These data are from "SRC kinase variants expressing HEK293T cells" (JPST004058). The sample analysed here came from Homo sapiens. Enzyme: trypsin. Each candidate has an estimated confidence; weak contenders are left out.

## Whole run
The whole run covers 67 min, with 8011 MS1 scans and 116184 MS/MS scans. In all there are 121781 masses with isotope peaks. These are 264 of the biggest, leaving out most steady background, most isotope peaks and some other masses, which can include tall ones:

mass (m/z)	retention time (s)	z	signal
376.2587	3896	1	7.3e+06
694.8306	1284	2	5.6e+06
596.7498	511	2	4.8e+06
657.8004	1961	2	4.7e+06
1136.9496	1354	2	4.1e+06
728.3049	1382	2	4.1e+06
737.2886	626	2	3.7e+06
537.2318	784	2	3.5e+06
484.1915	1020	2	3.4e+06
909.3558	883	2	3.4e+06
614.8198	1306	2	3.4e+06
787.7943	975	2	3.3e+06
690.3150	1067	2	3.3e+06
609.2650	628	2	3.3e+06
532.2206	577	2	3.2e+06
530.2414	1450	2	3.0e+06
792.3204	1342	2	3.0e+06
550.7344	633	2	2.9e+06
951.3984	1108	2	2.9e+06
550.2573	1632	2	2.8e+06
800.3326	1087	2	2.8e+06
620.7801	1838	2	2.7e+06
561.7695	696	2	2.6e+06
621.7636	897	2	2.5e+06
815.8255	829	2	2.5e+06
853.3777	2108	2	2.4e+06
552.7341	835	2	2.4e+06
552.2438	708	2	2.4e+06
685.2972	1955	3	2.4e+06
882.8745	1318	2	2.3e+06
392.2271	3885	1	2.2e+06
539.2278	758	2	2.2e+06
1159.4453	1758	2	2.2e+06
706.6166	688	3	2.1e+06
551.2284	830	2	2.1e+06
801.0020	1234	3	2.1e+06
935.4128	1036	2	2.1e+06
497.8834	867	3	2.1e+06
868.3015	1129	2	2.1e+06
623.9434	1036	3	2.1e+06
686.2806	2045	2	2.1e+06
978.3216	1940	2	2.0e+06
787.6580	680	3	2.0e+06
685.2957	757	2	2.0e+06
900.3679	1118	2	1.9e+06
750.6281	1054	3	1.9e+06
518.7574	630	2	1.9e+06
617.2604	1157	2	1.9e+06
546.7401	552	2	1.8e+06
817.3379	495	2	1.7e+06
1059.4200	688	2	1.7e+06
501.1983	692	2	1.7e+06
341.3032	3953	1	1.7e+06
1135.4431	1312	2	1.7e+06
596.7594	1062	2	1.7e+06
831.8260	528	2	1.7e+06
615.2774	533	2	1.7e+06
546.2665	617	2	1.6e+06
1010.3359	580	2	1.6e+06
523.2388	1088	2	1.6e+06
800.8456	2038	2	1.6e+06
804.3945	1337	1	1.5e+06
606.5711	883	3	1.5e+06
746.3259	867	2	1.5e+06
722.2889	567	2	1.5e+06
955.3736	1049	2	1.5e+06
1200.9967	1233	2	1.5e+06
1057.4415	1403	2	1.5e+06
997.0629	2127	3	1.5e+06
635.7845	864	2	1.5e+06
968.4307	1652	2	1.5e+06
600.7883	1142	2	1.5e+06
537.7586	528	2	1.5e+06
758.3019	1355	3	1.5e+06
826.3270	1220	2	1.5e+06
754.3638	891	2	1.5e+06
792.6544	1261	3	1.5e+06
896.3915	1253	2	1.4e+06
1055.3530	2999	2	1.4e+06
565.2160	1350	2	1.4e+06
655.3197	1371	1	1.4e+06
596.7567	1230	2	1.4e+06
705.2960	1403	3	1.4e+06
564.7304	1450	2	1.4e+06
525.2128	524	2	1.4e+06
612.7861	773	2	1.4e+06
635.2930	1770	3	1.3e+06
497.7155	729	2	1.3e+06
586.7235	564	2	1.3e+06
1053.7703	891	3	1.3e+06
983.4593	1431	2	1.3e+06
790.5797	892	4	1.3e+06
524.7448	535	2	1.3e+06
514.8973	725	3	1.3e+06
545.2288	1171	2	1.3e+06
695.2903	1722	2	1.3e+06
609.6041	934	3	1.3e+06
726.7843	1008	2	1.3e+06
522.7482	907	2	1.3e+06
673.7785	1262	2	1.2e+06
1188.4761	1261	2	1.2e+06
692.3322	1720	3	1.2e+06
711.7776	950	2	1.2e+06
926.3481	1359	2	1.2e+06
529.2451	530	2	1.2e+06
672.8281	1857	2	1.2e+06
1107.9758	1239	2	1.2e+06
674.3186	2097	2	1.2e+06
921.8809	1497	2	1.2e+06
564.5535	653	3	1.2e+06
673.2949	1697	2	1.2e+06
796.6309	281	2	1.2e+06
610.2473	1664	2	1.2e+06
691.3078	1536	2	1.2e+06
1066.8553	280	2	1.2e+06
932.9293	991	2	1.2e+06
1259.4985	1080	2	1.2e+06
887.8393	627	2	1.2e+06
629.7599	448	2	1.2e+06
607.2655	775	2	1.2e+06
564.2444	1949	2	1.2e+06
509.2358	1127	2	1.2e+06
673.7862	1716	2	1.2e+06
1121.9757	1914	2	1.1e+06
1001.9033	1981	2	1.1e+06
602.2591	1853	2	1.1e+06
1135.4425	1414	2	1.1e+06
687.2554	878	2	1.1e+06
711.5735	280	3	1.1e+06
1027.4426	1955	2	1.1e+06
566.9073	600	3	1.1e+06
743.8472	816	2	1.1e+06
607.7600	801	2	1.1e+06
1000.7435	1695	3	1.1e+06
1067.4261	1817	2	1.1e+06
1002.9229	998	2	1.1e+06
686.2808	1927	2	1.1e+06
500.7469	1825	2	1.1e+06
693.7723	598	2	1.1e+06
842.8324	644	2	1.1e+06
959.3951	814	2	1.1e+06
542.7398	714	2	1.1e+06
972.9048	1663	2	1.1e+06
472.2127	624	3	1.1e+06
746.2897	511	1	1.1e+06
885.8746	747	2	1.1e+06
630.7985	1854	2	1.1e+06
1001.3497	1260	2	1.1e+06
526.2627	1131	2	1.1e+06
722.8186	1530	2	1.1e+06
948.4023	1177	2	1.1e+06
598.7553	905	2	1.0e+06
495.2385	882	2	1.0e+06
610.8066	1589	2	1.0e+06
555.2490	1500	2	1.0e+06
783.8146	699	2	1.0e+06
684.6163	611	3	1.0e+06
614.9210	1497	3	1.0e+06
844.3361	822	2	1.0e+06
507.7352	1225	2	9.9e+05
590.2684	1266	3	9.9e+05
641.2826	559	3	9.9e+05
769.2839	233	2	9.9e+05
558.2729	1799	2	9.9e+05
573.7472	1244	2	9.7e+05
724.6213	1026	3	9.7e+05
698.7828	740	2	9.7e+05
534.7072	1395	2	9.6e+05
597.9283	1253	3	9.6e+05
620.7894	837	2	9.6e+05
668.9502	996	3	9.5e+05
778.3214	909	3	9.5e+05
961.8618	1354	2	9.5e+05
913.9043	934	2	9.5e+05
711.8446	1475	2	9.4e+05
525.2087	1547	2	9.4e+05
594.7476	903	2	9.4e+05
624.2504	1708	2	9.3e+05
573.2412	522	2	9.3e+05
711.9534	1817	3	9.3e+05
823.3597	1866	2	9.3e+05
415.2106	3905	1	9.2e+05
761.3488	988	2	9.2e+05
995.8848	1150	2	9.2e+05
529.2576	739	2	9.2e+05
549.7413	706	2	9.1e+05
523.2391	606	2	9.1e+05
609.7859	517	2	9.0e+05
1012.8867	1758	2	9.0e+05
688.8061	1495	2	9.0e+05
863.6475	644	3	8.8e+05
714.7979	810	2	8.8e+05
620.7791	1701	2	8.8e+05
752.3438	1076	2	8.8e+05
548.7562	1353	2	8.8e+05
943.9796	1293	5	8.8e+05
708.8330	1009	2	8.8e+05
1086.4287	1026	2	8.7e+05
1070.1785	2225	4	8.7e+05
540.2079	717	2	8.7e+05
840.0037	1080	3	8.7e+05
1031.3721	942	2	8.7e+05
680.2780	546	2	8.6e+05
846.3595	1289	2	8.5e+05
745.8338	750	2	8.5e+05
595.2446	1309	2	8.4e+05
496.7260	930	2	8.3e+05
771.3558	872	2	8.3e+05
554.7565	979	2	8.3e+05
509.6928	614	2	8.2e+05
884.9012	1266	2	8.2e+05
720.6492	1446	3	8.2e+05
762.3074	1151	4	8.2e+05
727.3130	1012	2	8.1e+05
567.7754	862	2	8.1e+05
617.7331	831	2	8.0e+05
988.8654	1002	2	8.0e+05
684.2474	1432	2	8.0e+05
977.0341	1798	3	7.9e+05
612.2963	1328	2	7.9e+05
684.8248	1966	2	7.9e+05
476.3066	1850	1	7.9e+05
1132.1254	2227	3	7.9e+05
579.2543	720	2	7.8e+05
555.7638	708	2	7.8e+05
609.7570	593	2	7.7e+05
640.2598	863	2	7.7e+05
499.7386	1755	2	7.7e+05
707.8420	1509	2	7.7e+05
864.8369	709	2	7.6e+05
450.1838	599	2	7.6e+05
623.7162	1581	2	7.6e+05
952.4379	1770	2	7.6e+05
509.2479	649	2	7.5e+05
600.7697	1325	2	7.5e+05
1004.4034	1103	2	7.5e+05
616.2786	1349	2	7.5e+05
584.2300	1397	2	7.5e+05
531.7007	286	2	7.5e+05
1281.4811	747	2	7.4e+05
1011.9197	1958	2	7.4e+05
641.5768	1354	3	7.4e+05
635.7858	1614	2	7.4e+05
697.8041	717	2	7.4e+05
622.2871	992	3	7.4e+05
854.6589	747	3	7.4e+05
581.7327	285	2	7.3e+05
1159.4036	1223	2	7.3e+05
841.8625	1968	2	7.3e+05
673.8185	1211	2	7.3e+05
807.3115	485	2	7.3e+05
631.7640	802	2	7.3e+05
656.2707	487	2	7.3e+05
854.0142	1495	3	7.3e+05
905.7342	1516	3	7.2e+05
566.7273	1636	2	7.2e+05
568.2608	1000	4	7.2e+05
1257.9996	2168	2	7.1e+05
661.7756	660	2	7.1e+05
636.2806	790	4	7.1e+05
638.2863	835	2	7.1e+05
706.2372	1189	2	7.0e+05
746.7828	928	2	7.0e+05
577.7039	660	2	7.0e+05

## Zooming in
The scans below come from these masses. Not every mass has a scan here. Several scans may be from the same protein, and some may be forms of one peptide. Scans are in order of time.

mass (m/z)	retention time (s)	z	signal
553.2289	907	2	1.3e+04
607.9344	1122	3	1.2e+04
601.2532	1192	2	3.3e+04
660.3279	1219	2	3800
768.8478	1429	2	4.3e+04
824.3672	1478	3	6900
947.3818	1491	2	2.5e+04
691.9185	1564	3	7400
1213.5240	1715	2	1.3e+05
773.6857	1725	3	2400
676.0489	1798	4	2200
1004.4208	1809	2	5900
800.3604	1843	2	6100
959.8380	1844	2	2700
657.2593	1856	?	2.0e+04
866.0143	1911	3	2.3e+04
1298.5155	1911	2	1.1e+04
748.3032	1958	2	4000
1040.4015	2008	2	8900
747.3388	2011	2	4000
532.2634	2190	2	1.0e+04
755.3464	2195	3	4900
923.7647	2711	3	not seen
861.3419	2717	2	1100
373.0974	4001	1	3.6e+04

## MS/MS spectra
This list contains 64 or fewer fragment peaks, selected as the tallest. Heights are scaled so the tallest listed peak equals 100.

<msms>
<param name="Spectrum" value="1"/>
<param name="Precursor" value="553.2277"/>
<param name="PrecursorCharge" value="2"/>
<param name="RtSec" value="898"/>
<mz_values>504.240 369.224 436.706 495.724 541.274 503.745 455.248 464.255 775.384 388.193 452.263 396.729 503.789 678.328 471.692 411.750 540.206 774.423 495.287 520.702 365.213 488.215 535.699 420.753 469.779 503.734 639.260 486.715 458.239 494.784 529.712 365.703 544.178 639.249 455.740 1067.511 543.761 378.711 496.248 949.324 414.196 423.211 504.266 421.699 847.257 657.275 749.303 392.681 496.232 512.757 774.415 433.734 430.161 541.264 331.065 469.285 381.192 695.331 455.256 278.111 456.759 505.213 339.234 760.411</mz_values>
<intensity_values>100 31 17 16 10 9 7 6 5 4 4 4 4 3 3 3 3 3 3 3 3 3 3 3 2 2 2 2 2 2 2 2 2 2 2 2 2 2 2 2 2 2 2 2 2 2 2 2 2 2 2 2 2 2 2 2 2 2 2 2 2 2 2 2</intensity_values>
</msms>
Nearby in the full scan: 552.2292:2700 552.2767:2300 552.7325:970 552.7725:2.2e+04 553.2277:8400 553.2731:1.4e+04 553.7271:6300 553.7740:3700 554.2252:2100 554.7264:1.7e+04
Assignment: YS(ph)PKT(ph)PPR, 95%
Protein: E3 SUMO-protein ligase RanBP2 (RANBP2, P49792) (or a close relative)
Interpreted peaks:
* 331.065 = b2
* 369.224 = y3
* 388.193 = y6^2
* 452.263 = y4-H3PO4
* 458.239 = b4-H3PO4
* 471.692 = y7^2
* 504.240 = precursor-H3PO4^2
* 639.249 = b5-H3PO4
* 678.328 = y5
* 775.384 = y6

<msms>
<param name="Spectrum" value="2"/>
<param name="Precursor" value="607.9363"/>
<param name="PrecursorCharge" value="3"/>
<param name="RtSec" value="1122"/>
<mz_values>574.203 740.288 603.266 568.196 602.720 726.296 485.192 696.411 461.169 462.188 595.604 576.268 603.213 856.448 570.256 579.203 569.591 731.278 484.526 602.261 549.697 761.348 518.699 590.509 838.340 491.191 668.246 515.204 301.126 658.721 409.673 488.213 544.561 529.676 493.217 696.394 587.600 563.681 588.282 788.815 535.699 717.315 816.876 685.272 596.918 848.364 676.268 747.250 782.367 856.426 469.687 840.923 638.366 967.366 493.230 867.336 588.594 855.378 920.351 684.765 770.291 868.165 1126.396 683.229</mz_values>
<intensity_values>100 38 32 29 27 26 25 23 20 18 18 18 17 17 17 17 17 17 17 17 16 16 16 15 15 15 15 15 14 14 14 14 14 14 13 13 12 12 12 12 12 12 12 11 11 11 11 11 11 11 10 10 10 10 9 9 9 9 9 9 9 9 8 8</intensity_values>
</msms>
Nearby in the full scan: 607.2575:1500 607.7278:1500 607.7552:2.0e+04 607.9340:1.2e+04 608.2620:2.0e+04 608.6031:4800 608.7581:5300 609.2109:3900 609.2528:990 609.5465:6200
Assignment: NWY(ph)REHC(cam)PAGQPVK, 99%
Protein: Pre-mRNA-processing-splicing factor 8 (PRPF8, Q6P2Q9)
Interpreted peaks:
* 301.126 = b2
* 602.261 = precursor-NH3^3
* 603.213 = b8-H2O^2
* 676.268 = b10^2
* 683.229 = b4-NH3
* 696.411 = y7
* 731.278 = b11-H2O^2
* 740.288 = b11^2
* 761.348 = y12^2
* 788.815 = b12^2
* 838.340 = b13^2
* 856.426 = y8
* 1126.396 = b7

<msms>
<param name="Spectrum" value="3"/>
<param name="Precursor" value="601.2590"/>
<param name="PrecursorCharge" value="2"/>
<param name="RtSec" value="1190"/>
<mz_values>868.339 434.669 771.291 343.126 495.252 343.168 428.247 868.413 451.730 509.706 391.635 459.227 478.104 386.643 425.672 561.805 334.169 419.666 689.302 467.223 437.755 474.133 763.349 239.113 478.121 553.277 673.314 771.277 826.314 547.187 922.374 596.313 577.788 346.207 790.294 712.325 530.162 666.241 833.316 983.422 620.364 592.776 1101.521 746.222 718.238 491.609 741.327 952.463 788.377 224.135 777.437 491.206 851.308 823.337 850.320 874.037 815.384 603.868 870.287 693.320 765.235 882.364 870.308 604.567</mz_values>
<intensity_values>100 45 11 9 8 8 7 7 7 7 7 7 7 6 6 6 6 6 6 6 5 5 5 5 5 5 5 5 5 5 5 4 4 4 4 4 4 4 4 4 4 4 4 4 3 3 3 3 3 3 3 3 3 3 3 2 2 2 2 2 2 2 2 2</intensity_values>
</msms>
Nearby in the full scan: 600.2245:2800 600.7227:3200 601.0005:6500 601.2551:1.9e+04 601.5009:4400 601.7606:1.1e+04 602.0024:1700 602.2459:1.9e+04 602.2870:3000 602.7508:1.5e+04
Assignment: GYLPSHY(ph)ER, 95%
Protein: Pre-mRNA-processing-splicing factor 8 (PRPF8, Q6P2Q9)
Interpreted peaks:
* 434.669 = y6^2
* 491.206 = y7^2
* 530.162 = y3-NH3
* 547.187 = y3
* 666.241 = y4-H2O
* 771.277 = y5
* 850.320 = y6-H2O
* 851.308 = y6-NH3

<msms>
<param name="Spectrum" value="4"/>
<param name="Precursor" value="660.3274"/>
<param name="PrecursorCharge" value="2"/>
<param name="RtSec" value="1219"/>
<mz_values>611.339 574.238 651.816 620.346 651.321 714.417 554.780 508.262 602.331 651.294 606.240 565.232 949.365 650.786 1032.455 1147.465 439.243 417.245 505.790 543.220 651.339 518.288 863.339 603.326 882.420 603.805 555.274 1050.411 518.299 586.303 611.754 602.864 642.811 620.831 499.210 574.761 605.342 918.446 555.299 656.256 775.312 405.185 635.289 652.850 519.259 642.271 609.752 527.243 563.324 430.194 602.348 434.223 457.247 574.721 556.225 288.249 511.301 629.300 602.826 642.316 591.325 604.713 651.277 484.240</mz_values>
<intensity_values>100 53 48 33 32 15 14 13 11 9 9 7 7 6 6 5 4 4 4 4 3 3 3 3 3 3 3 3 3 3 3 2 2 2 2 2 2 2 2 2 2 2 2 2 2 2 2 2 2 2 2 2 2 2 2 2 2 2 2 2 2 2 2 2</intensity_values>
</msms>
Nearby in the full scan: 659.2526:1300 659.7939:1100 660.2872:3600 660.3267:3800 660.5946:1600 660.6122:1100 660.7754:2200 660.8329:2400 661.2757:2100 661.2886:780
Assignment: NPARS(ph)PVTEIR, 99%
Protein: Partner and localizer of BRCA2 (PALB2, Q86YC2)
Interpreted peaks:
* 417.245 = y3
* 439.243 = b4
* 505.790 = y9-H3PO4^2
* 508.262 = b5-H3PO4
* 518.288 = y4
* 519.259 = y8^2
* 554.780 = y9^2
* 606.240 = b5
* 611.339 = precursor-H3PO4^2
* 651.321 = precursor-H2O^2
* 651.816 = precursor-NH3^2
* 714.417 = y6
* 1032.455 = b9

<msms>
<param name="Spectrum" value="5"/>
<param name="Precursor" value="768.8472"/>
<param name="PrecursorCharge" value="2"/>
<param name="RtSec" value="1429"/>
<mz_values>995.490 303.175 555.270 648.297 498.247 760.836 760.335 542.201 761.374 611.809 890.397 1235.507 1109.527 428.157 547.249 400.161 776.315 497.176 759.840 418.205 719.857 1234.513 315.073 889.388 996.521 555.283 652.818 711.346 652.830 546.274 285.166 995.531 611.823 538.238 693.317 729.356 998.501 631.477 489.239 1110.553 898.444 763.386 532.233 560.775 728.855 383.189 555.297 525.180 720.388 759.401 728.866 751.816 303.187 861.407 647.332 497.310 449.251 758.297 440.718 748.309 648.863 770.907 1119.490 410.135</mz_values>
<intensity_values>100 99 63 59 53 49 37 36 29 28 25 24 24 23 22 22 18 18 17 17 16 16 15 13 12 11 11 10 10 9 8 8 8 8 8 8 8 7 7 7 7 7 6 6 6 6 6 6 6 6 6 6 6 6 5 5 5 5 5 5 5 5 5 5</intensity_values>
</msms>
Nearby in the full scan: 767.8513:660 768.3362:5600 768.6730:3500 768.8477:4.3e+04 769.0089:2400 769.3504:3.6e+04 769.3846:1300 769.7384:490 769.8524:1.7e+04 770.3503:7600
Assignment: Y(ph)AINPHLTEDQR, 99%
Protein: RNA-binding protein NOB1 (NOB1, Q9ULX3)
Interpreted peaks:
* 285.166 = y2-H2O
* 303.175 = y2
* 315.073 = b2
* 400.161 = a3
* 418.205 = y3
* 428.157 = b3
* 440.718 = y7-H2O^2
* 449.251 = internal PHLT
* 489.239 = y8-H2O^2
* 498.247 = y8^2
* 525.180 = b4-NH3
* 542.201 = b4
* 546.274 = y9-H2O^2
* 547.249 = y4
* 555.270 = y9^2
* 611.809 = y10^2
* 647.332 = y11^2
* 648.297 = y5
* 693.317 = internal PHLTED
* 719.857 = precursor-H3PO4^2
* 758.297 = b6-H2O
* 759.840 = precursor-H2O^2
* 760.335 = precursor-NH3^2
* 760.836 = precursor-NH3^2 13C
* 761.374 = y6
* 776.315 = b6
* 861.407 = a7
* 889.388 = b7
* 898.444 = y7
* 995.490 = y8
* 1109.527 = y9
* 1119.490 = b9
* 1234.513 = b10

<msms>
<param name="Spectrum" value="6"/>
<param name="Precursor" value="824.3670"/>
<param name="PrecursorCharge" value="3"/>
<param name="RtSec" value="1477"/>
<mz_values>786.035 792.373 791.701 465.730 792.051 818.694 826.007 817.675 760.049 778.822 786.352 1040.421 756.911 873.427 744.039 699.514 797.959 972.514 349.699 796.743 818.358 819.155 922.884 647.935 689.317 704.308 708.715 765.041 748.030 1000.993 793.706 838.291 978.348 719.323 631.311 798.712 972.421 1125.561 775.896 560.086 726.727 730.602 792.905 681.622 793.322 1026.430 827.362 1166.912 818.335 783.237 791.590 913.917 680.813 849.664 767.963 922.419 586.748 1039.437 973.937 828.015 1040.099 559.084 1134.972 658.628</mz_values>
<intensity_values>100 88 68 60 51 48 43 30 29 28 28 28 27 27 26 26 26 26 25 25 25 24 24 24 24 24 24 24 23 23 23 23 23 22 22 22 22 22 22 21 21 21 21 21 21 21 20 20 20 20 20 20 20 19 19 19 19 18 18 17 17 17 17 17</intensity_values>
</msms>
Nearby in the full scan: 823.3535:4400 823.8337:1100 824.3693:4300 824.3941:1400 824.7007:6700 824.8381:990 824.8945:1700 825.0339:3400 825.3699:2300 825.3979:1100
Assignment: DSLITPHVS(ph)RSSTPRES(ph)PC(cam)GK, 5%; or DSLITPHVS(ph)RSST(ph)PRESPC(cam)GK, 5%; or DSLITPHVSRS(ph)STPRES(ph)PC(cam)GK, 5%; or DSLITPHVSRSS(ph)TPRES(ph)PC(cam)GK, 5%; or something else, 80%
Positional isomers that this scan does not fully resolve.
Protein: E3 SUMO-protein ligase RanBP2 (RANBP2, P49792) (or a close relative), if the peptide is right
Interpreted peaks, taking the likeliest candidate:
* 680.813 = b12^2
* 791.701 = precursor-H3PO4^3
* 818.358 = precursor-H2O^3
* 818.694 = precursor-NH3^3
* 913.917 = b16-NH3^2
* 922.419 = y16-H3PO4^2
* 922.884 = y15^2

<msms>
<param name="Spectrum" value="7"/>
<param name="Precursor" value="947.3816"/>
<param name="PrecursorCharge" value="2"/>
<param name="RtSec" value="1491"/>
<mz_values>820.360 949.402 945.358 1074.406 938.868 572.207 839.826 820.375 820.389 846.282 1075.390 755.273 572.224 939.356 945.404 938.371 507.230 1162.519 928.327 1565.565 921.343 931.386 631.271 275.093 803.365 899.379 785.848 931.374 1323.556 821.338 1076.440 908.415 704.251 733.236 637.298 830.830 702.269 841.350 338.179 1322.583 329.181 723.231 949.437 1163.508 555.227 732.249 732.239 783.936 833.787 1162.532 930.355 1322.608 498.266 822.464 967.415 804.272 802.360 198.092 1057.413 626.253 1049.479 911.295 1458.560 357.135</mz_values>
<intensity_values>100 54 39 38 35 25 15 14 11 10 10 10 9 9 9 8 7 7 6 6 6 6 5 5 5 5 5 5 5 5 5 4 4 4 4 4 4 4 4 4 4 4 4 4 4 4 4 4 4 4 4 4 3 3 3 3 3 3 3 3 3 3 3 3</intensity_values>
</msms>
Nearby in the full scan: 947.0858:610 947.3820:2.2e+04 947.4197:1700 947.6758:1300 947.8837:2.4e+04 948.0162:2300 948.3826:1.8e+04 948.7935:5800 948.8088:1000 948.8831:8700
Assignment: NTIY(ph)C(cam)NVEPSESNMR, 99%
Protein: Mediator of RNA polymerase II transcription subunit 12 (MED12, Q93074)
Interpreted peaks:
* 329.181 = b3
* 507.230 = y4
* 572.207 = b4
* 732.239 = b5
* 802.360 = y7-H2O
* 820.360 = y7
* 830.830 = y13-H2O^2
* 839.826 = y13^2
* 846.282 = b6
* 928.327 = b7-NH3
* 931.386 = y8-H2O
* 938.371 = precursor-H2O^2
* 938.868 = precursor-NH3^2
* 945.358 = b7
* 949.402 = y8
* 1074.406 = b8
* 1162.519 = y10
* 1565.565 = y12

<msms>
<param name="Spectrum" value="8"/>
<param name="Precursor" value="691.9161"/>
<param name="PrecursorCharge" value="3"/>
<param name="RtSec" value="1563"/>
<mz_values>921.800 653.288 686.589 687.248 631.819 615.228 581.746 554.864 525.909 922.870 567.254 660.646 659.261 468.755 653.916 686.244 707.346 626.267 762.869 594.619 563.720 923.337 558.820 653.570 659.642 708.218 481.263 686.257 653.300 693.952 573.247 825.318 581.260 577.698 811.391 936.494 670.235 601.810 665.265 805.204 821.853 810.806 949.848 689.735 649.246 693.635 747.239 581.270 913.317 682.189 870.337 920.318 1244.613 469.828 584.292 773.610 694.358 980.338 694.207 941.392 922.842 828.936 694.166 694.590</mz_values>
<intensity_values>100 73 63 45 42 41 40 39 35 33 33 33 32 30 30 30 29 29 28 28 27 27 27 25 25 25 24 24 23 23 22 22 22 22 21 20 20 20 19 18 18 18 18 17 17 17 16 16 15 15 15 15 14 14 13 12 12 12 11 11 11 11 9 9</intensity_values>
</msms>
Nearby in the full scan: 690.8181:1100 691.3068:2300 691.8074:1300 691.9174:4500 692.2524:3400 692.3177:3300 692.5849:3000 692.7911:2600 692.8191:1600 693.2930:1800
Assignment: DDSY(ph)FDRY(ph)RDSFDGR, 85%; or something else, 15%
Protein: Nuclear receptor coactivator 5 (NCOA5, Q9HCD5)
Interpreted peaks:
* 581.270 = y5
* 626.267 = y9^2
* 659.261 = precursor-H3PO4^3
* 686.244 = precursor-NH3^3
* 689.735 = b9^2
* 747.239 = b10^2
* 805.204 = b6-H2O
* 921.800 = b13^2

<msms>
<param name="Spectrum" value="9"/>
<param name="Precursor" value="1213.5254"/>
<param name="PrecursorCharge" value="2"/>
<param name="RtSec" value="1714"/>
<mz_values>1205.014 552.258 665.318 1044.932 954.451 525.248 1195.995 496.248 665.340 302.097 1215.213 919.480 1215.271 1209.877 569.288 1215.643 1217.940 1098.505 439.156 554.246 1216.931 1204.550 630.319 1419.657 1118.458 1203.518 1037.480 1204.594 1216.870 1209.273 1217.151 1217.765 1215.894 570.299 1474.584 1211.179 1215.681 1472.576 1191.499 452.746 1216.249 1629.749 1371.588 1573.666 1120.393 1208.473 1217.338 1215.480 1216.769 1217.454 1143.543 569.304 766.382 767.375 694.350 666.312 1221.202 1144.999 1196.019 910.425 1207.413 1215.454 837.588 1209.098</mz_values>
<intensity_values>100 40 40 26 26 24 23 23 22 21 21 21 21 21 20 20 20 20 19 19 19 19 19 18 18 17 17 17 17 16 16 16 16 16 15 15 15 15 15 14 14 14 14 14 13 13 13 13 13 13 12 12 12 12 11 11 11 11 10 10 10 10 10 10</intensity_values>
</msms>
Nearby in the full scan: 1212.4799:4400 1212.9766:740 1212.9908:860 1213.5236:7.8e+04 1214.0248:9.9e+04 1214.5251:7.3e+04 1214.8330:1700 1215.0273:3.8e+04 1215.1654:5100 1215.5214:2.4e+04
Assignment: HGDEIITSTTS(ph)NYETQTFSSK, 35%; or HGDEIITSTTSNY(ph)ETQTFSSK, 35%; or HGDEIITSTT(ph)SNYETQTFSSK, 10%; or something else, 20%
Positional isomers that this scan does not fully resolve.
Protein: Pre-mRNA-processing-splicing factor 8 (PRPF8, Q6P2Q9), if the peptide is right
Interpreted peaks, taking the likeliest candidate:
* 302.097 = internal GDE
* 439.156 = b4
* 552.258 = y5-NH3
* 569.288 = y5
* 665.318 = b6
* 766.382 = b7
* 910.425 = y8-NH3
* 954.451 = b9
* 1037.480 = b10-H2O
* 1044.932 = b18-NH3^2
* 1144.999 = y20^2
* 1204.550 = y10
* 1205.014 = precursor-NH3^2
* 1472.576 = y12
* 1573.666 = y13

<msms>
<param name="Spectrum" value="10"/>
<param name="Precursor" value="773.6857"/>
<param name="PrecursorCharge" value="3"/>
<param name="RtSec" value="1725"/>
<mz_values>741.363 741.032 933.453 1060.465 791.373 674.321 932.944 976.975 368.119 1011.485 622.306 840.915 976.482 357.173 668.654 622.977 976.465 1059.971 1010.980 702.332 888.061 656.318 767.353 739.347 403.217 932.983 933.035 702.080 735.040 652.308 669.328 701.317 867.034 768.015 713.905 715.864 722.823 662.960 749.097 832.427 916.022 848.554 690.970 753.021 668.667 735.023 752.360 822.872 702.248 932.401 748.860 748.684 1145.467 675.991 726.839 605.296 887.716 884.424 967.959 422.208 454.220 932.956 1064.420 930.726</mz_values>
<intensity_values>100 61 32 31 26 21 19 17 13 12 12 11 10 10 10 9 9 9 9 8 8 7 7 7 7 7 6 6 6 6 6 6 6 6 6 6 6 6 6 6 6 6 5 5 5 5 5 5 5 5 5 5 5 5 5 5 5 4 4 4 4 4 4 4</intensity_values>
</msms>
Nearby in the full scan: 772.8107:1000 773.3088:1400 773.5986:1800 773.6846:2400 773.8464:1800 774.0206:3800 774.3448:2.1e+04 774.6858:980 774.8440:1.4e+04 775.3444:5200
Assignment: SIS(ph)SPSVSSETM(ox)DKPVDLSTR, 55%; or SISS(ph)PSVSSETM(ox)DKPVDLSTR, 20%; or S(ph)ISSPSVSSETM(ox)DKPVDLSTR, 10%
Positional isomers that this scan does not fully resolve.
Protein: E3 SUMO-protein ligase RanBP2 (RANBP2, P49792)
Interpreted peaks, taking the likeliest candidate:
* 357.173 = b4-H3PO4
* 368.119 = b3
* 739.347 = y13-NH3^2
* 741.032 = precursor-H3PO4^3
* 741.363 = precursor-H3PO4^3 13C
* 768.015 = precursor-NH3^3
* 791.373 = y14^2
* 840.915 = y15^2
* 884.424 = y16^2
* 932.956 = y17^2
* 967.959 = y18-NH3^2
* 976.465 = y18^2
* 976.975 = y18^2 13C
* 1010.980 = y19-H3PO4^2
* 1011.485 = y19-H3PO4^2 13C
* 1059.971 = y19^2

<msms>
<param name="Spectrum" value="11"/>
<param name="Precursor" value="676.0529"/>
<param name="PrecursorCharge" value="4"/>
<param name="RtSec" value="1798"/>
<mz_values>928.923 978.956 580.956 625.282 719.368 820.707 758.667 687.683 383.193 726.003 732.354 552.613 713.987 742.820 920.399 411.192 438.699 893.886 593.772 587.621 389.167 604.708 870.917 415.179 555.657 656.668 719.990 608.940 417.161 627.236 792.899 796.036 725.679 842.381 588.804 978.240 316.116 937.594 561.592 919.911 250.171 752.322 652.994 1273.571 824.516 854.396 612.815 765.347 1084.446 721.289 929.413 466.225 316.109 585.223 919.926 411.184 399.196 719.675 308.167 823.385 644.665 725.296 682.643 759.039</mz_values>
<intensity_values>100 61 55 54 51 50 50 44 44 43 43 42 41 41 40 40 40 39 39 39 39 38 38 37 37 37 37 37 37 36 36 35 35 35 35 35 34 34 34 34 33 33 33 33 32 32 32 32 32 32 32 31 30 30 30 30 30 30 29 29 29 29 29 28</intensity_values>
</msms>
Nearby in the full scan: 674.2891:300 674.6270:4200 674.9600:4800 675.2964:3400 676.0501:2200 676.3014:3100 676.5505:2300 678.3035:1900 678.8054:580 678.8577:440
Assignment: EDALDDSVSSSS(ph)VHAS(ph)PLASSPVRK, 15%; or EDALDDSVSSS(ph)SVHAS(ph)PLASSPVRK, 10%; or EDALDDSVSSSSVHAS(ph)PLASS(ph)PVRK, 10%; or something else, 65%
Positional isomers that this scan does not fully resolve.
Protein: E3 SUMO-protein ligase RanBP2 (RANBP2, P49792) (or a close relative), if the peptide is right
Interpreted peaks, taking the likeliest candidate:
* 250.171 = y4^2
* 316.116 = b3
* 411.184 = b4-H2O
* 561.592 = y15^3
* 719.990 = y20^3
* 792.899 = y15-H3PO4^2
* 796.036 = y22^3
* 919.911 = y17-H2O^2
* 920.399 = y17-NH3^2
* 928.923 = y17^2

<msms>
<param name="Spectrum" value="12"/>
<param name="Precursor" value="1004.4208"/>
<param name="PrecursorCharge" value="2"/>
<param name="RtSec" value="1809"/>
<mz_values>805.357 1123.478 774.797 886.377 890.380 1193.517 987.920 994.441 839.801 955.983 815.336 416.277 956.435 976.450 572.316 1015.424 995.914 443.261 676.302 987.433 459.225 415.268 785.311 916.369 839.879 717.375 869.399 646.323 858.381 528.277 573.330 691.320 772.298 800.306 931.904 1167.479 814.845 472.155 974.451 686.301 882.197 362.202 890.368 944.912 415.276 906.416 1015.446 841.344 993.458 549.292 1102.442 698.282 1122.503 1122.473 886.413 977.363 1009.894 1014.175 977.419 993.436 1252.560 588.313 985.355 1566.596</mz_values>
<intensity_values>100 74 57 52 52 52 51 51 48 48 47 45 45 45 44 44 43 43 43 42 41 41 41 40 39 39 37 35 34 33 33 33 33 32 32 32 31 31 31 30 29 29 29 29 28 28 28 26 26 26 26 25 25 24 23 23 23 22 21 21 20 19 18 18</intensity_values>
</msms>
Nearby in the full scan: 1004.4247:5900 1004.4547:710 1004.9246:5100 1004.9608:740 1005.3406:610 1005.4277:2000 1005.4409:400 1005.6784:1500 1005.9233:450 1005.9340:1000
Assignment: LMVVEY(ph)AESTNNC(cam)QAAK, 90%
Protein: Pogo transposable element with KRAB domain (POGK, Q9P215)
Interpreted peaks:
* 443.261 = b4
* 459.225 = internal MVVE
* 572.316 = b5
* 691.320 = y6
* 774.797 = y13-NH3^2
* 805.357 = y7
* 815.336 = b6
* 858.381 = a7
* 886.377 = b7
* 906.416 = y8
* 993.436 = y9
* 995.914 = precursor-NH3^2
* 1015.424 = b8
* 1102.442 = b9
* 1122.473 = y10
* 1193.517 = y11

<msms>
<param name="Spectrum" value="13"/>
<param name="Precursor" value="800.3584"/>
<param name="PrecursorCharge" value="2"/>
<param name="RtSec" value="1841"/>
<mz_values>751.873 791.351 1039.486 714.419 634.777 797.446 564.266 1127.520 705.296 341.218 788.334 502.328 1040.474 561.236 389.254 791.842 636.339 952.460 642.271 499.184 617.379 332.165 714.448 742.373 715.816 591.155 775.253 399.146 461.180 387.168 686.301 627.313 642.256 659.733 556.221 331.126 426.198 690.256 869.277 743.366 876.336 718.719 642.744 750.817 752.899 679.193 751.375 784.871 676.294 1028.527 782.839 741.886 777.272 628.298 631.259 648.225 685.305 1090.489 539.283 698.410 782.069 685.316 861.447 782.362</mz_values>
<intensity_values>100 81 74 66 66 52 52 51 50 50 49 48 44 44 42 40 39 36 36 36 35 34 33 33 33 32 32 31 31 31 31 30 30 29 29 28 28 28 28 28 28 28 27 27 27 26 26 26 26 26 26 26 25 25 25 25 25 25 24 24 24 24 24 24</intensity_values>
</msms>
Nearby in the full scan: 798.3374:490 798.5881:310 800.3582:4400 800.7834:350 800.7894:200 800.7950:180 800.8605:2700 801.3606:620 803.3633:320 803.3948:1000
Assignment: VMENSSGT(ph)PDILTR, 95%
Protein: Aurora kinase B (AURKB, Q96GD4)
Interpreted peaks:
* 331.126 = internal ENS
* 332.165 = a3
* 389.254 = y3
* 502.328 = y4
* 561.236 = b5
* 676.294 = y12-H2O^2
* 685.305 = y12^2
* 705.296 = b7
* 714.419 = y6
* 750.817 = y13^2
* 751.375 = precursor-H3PO4^2
* 788.334 = b8-H3PO4
* 791.351 = precursor-H2O^2
* 791.842 = precursor-NH3^2
* 797.446 = y7-H3PO4
* 869.277 = b8-NH3
* 952.460 = y8
* 1028.527 = y10-H3PO4
* 1039.486 = y9

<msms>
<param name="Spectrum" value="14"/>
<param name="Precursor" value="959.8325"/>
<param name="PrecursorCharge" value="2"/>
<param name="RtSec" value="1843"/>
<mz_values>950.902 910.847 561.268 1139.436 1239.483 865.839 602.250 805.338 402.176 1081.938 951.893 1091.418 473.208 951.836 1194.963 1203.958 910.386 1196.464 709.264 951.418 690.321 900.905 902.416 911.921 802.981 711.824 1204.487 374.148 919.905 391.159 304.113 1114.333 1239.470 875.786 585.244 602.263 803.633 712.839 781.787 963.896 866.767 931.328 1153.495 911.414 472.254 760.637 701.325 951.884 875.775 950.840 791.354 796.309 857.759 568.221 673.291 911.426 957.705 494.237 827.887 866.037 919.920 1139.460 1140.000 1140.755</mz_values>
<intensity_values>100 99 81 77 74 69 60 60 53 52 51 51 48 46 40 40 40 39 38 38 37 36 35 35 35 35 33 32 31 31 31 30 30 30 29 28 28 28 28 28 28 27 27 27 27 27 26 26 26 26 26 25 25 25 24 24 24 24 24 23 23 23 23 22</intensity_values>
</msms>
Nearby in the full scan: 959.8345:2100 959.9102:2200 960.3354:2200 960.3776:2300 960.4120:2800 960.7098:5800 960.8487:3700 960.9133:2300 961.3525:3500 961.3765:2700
Assignment: GLFQDEDSC(cam)S(ph)DC(cam)SYR, 70%; or GLFQDEDS(ph)C(cam)SDC(cam)SYR, 15%; or something else, 15%
Positional isomers that this scan does not fully resolve.
Protein: SHC SH2 domain-binding protein 1 (SHCBP1, Q8NEM2)
Interpreted peaks, taking the likeliest candidate:
* 561.268 = b5
* 568.221 = y4-NH3
* 585.244 = y4
* 673.291 = b6-NH3
* 690.321 = b6
* 805.338 = b7
* 910.847 = precursor-H3PO4^2
* 931.328 = y14^2
* 950.840 = precursor-H2O^2
* 1114.333 = y8

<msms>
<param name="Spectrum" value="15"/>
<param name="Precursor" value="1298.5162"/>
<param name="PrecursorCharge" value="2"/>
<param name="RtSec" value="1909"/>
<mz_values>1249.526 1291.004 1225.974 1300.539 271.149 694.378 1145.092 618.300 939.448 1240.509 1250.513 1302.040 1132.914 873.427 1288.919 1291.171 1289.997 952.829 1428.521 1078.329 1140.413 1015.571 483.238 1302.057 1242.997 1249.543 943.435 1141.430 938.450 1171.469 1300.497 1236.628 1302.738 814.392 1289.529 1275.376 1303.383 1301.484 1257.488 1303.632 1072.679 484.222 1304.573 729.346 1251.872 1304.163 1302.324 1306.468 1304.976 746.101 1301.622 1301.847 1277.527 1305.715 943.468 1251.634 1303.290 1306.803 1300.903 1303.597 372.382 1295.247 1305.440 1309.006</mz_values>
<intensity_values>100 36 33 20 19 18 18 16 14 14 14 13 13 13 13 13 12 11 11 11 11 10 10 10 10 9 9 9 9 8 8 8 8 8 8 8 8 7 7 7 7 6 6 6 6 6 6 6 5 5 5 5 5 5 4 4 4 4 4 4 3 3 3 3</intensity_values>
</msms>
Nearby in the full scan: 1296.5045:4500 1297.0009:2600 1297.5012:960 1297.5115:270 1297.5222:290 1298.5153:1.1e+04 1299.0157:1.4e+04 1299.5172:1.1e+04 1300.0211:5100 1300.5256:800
Assignment: NRPDYVS(ph)EEEEDDEDFETAVK, 85%; or something else, 15%
Protein: E3 SUMO-protein ligase RanBP2 (RANBP2, P49792)
Interpreted peaks:
* 271.149 = b2
* 483.238 = b4
* 694.378 = y6
* 814.392 = b7-H3PO4
* 938.450 = y8
* 943.435 = b8-H3PO4
* 1140.413 = b18^2
* 1249.526 = precursor-H3PO4^2
* 1289.529 = precursor-H2O^2
* 1289.997 = precursor-NH3^2
* 1428.521 = b11

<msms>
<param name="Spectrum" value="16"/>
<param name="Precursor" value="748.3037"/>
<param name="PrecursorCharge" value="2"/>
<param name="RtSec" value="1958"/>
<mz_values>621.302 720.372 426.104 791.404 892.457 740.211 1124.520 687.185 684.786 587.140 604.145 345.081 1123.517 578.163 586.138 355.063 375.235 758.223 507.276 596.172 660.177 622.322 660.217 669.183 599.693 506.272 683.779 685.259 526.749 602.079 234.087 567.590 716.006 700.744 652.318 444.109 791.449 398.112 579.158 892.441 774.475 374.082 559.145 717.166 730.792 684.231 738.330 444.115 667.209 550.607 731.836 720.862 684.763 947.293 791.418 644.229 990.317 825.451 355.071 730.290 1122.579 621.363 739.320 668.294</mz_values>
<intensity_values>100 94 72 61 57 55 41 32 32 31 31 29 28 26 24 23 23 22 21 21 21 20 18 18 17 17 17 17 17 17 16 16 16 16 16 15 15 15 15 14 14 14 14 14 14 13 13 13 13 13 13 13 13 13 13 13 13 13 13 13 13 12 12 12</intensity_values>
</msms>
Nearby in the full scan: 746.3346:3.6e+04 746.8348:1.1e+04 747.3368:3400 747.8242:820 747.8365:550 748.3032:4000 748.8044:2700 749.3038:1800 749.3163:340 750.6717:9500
Assignment: EY(ph)AC(cam)TAVDMISR, 99%
Protein: Glycerol-3-phosphate dehydrogenase, mitochondrial (GPD2, P43304)
Interpreted peaks:
* 345.081 = a2
* 355.071 = b2-H2O
* 375.235 = y3
* 426.104 = b3-H2O
* 444.115 = b3
* 506.272 = y4
* 526.749 = y9^2
* 586.138 = b4-H2O
* 604.145 = b4
* 621.302 = y5
* 683.779 = y11^2
* 687.185 = b5-H2O
* 720.372 = y6
* 758.223 = b6-H2O
* 791.404 = y7
* 892.457 = y8
* 990.317 = b8
* 1123.517 = y10

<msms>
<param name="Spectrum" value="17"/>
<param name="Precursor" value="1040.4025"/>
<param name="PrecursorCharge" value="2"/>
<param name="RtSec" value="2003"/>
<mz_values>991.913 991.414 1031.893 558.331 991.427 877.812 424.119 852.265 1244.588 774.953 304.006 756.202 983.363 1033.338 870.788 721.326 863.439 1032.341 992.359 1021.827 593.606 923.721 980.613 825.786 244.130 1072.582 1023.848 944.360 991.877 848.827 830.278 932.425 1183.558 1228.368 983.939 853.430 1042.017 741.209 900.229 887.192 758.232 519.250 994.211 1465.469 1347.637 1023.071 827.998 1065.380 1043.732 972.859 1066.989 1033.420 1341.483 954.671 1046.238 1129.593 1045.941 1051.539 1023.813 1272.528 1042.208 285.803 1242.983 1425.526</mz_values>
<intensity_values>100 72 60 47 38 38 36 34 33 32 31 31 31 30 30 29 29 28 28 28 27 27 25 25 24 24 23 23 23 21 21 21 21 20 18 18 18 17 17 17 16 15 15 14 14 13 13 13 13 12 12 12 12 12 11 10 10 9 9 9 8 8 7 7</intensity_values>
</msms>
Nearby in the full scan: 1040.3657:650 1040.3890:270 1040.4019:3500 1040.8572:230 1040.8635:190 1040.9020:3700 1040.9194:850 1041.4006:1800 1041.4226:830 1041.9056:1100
Assignment: KDDS(ph)DDDGGGWIT(ph)PSNIK, 90%
Protein: RNA-binding protein NOB1 (NOB1, Q9ULX3)
Interpreted peaks:
* 244.130 = b2
* 558.331 = y5
* 721.326 = y6-H2O
* 756.202 = b6
* 830.278 = b8-H3PO4
* 991.414 = precursor-H3PO4^2
* 991.913 = precursor-H3PO4^2 13C
* 1031.893 = precursor-NH3^2
* 1228.368 = b11
* 1341.483 = b12

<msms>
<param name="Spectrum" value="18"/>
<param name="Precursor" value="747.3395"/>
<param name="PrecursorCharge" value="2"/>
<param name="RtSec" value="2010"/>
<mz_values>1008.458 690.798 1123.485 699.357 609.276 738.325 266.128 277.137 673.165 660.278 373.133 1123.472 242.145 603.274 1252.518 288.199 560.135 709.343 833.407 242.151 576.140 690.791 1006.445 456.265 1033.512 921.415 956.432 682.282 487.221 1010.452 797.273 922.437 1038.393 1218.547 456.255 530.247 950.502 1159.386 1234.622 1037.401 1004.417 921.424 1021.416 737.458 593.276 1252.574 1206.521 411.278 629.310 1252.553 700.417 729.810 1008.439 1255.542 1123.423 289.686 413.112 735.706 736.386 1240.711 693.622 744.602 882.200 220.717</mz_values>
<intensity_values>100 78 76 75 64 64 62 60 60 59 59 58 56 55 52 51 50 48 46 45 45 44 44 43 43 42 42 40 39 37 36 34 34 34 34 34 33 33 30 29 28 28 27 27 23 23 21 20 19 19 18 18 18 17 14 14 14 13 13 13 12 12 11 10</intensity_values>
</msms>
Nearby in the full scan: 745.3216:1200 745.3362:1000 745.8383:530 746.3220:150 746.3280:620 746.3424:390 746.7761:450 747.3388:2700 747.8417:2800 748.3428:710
Assignment: LQEDSY(ph)NYLIR, 70%; or LQEDSYNY(ph)LIR, 30%
Positional isomers that this scan does not fully resolve.
Protein: TAF5-like RNA polymerase II p300/CBP-associated factor-associated factor 65 kDa subunit 5L (TAF5L, O75529)
Interpreted peaks, taking the likeliest candidate:
* 242.151 = b2
* 682.282 = y10-NH3^2
* 690.798 = y10^2
* 738.325 = precursor-H2O^2
* 921.424 = y6
* 1008.458 = y7
* 1123.485 = y8
* 1252.518 = y9

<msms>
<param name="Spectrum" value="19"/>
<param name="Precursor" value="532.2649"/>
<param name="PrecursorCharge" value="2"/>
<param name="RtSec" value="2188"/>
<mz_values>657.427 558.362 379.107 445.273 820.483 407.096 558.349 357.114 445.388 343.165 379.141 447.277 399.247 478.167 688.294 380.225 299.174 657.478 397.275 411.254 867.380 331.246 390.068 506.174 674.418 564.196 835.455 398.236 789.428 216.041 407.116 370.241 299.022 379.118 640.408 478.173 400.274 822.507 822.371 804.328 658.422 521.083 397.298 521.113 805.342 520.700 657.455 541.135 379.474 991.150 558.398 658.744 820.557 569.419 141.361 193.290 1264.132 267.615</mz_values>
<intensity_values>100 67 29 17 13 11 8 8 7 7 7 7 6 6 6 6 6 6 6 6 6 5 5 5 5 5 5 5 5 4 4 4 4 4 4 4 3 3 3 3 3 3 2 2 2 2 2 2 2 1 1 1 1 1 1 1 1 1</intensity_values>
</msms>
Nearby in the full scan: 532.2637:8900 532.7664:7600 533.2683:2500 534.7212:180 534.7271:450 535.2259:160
Assignment: Y(ph)YVLNALK, 99%
Protein: Pre-mRNA-processing-splicing factor 8 (PRPF8, Q6P2Q9)
Interpreted peaks:
* 216.041 = a1
* 379.107 = a2
* 398.236 = internal VLNA
* 407.096 = b2
* 445.273 = y4
* 478.173 = a3
* 506.174 = b3
* 558.362 = y5
* 640.408 = y6-NH3
* 657.427 = y6
* 804.328 = b6
* 820.483 = y7

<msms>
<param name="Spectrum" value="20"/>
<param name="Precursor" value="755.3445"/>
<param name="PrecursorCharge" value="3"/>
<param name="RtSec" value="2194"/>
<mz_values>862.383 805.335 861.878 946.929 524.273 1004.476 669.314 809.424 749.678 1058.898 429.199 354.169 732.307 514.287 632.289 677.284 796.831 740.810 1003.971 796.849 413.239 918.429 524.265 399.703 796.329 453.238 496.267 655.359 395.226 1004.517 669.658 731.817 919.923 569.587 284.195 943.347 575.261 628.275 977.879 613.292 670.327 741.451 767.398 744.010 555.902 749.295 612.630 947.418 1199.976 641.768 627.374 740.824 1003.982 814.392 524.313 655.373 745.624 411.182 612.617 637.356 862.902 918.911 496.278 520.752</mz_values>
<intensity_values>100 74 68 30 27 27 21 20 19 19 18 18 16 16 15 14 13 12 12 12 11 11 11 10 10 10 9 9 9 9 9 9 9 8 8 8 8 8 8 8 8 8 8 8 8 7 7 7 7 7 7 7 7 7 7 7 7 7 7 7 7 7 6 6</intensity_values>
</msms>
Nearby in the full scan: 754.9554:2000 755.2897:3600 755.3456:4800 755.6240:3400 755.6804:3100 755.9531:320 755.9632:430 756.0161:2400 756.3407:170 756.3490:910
Assignment: EELGLIEQAY(ph)DNPHEALSR, 90%
Protein: Pre-mRNA-processing-splicing factor 8 (PRPF8, Q6P2Q9)
Interpreted peaks:
* 284.195 = internal LGL
* 354.169 = b3-H2O
* 411.182 = b4-H2O
* 413.239 = internal ELGL
* 429.199 = b4
* 453.238 = y8-H2O^2
* 524.273 = b5-H2O
* 627.374 = a6
* 637.356 = b6-H2O
* 655.359 = b6
* 669.314 = y17^3
* 731.817 = y12-H2O^2
* 732.307 = y12-NH3^2
* 740.810 = y12^2
* 749.678 = precursor-NH3^3
* 796.329 = y13-H2O^2
* 796.831 = y13-NH3^2
* 805.335 = y13^2
* 809.424 = y7
* 861.878 = y14^2
* 862.383 = y14^2 13C
* 918.429 = y15^2
* 946.929 = y16^2

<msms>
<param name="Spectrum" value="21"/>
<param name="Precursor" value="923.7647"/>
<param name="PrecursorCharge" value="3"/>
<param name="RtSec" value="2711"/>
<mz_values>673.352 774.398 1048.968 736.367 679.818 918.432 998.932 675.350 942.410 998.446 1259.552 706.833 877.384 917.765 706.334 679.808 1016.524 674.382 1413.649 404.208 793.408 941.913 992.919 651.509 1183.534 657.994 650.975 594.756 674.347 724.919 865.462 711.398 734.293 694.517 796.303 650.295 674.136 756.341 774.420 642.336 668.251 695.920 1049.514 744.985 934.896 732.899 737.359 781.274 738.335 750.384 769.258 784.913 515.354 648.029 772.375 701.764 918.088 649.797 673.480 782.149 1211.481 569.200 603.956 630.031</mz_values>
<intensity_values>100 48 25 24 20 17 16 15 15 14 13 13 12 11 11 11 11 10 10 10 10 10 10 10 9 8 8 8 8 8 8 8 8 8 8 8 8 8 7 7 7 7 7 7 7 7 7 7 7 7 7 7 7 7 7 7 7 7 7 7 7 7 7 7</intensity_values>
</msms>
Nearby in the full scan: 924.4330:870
Assignment: KPEDSPSDDDVLIVY(ph)ELTPTAEQK, 90%
Protein: E3 SUMO-protein ligase RanBP2 (RANBP2, P49792)
Interpreted peaks:
* 404.208 = y3
* 649.797 = b12^2
* 650.295 = b12^2 13C
* 673.352 = y6
* 679.818 = y11^2
* 706.334 = b13^2
* 706.833 = b13^2 13C
* 736.367 = y12^2
* 774.398 = y7
* 877.384 = b15^2
* 917.765 = precursor-H2O^3
* 918.088 = precursor-NH3^3
* 941.913 = b16^2
* 942.410 = b16^2 13C
* 998.446 = b17^2
* 1016.524 = y9
* 1048.968 = b18^2
* 1183.534 = b21^2
* 1259.552 = y10

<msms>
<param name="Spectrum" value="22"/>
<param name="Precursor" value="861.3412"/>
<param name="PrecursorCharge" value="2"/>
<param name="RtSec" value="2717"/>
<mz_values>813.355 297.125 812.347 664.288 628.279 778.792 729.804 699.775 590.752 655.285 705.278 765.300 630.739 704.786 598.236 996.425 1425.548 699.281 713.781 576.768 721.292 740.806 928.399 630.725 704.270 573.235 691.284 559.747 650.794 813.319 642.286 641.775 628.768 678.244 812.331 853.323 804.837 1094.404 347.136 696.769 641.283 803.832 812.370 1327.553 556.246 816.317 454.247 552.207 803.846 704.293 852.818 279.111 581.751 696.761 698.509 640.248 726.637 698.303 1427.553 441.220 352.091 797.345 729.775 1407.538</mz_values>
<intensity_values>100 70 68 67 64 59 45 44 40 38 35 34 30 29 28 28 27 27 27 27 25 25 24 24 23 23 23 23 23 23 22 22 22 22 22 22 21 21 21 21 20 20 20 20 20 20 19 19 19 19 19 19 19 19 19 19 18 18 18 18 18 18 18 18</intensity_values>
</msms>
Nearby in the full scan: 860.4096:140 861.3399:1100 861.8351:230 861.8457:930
Assignment: FGHVDQENS(ph)PSFMF, 99%
Protein: E3 SUMO-protein ligase RanBP2 (RANBP2, P49792)
Interpreted peaks:
* 297.125 = y2
* 352.091 = internal S(ph)PS
* 441.220 = b4
* 556.246 = b5
* 590.752 = b11-H3PO4^2
* 628.279 = y5
* 630.739 = b11-H2O^2
* 664.288 = b12-H3PO4^2
* 704.270 = b12-H2O^2
* 729.804 = b13-H3PO4^2
* 778.792 = b13^2
* 812.347 = precursor-H3PO4^2
* 813.355 = b7
* 852.818 = precursor-NH3^2
* 853.323 = precursor-NH3^2 13C
* 996.425 = b9-H3PO4
* 1094.404 = b9
* 1327.553 = b12-H3PO4
* 1407.538 = b12-H2O
* 1425.548 = b12

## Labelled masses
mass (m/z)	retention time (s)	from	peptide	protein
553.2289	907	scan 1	YS(ph)PKT(ph)PPR	RANBP2 (or a close relative)
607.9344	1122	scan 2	NWY(ph)REHC(cam)PAGQPVK	PRPF8
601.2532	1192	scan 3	GYLPSHY(ph)ER	PRPF8
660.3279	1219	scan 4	NPARS(ph)PVTEIR	PALB2
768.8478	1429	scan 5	Y(ph)AINPHLTEDQR	NOB1
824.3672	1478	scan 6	DSLITPHVS(ph)RSSTPRES(ph)PC(cam)GK (only a guess)	RANBP2 (or a close relative), if the peptide is right
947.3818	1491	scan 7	NTIY(ph)C(cam)NVEPSESNMR	MED12
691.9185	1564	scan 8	DDSY(ph)FDRY(ph)RDSFDGR	NCOA5
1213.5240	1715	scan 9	HGDEIITSTTS(ph)NYETQTFSSK (only a guess)	PRPF8, if the peptide is right
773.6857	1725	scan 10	SIS(ph)SPSVSSETM(ox)DKPVDLSTR (site uncertain)	RANBP2
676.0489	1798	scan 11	EDALDDSVSSSS(ph)VHAS(ph)PLASSPVRK (only a guess)	RANBP2 (or a close relative), if the peptide is right
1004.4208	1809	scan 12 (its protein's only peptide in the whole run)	LMVVEY(ph)AESTNNC(cam)QAAK	POGK (rests on one peptide)
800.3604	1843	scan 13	VMENSSGT(ph)PDILTR	AURKB
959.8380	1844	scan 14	GLFQDEDSC(cam)S(ph)DC(cam)SYR (site uncertain)	SHCBP1
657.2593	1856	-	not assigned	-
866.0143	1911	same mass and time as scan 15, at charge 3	NRPDYVS(ph)EEEEDDEDFETAVK	RANBP2
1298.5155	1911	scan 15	NRPDYVS(ph)EEEEDDEDFETAVK	RANBP2
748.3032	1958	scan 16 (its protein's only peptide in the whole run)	EY(ph)AC(cam)TAVDMISR	GPD2 (rests on one peptide)
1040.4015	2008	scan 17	KDDS(ph)DDDGGGWIT(ph)PSNIK	NOB1
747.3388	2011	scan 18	LQEDSY(ph)NYLIR (site uncertain)	TAF5L
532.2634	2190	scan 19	Y(ph)YVLNALK	PRPF8
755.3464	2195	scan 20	EELGLIEQAY(ph)DNPHEALSR	PRPF8
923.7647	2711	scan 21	KPEDSPSDDDVLIVY(ph)ELTPTAEQK	RANBP2
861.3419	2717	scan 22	FGHVDQENS(ph)PSFMF	RANBP2
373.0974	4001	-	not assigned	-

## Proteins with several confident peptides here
- Scans 1, 10, 15, 21 and 22: 5 peptides of E3 SUMO-protein ligase RanBP2 (RANBP2, P49792). These scans cover residues 795-802, 1861-1874, 2622-2645, 2662-2682 and 2802-2822 of its 3224 residues. 1 of the peptides could also come from a close relative. Scans 6 and 11 may belong here too.
- Scans 2, 3, 19 and 20: 4 peptides of Pre-mRNA-processing-splicing factor 8 (PRPF8, Q6P2Q9). These scans cover residues 429-442, 453-460, 862-880 and 2250-2258 of its 2335 residues. Scan 9 may belong here too.
- Scans 5 and 17: 2 peptides of RNA-binding protein NOB1 (NOB1, Q9ULX3). These scans cover residues 198-215 and 334-345 of its 412 residues.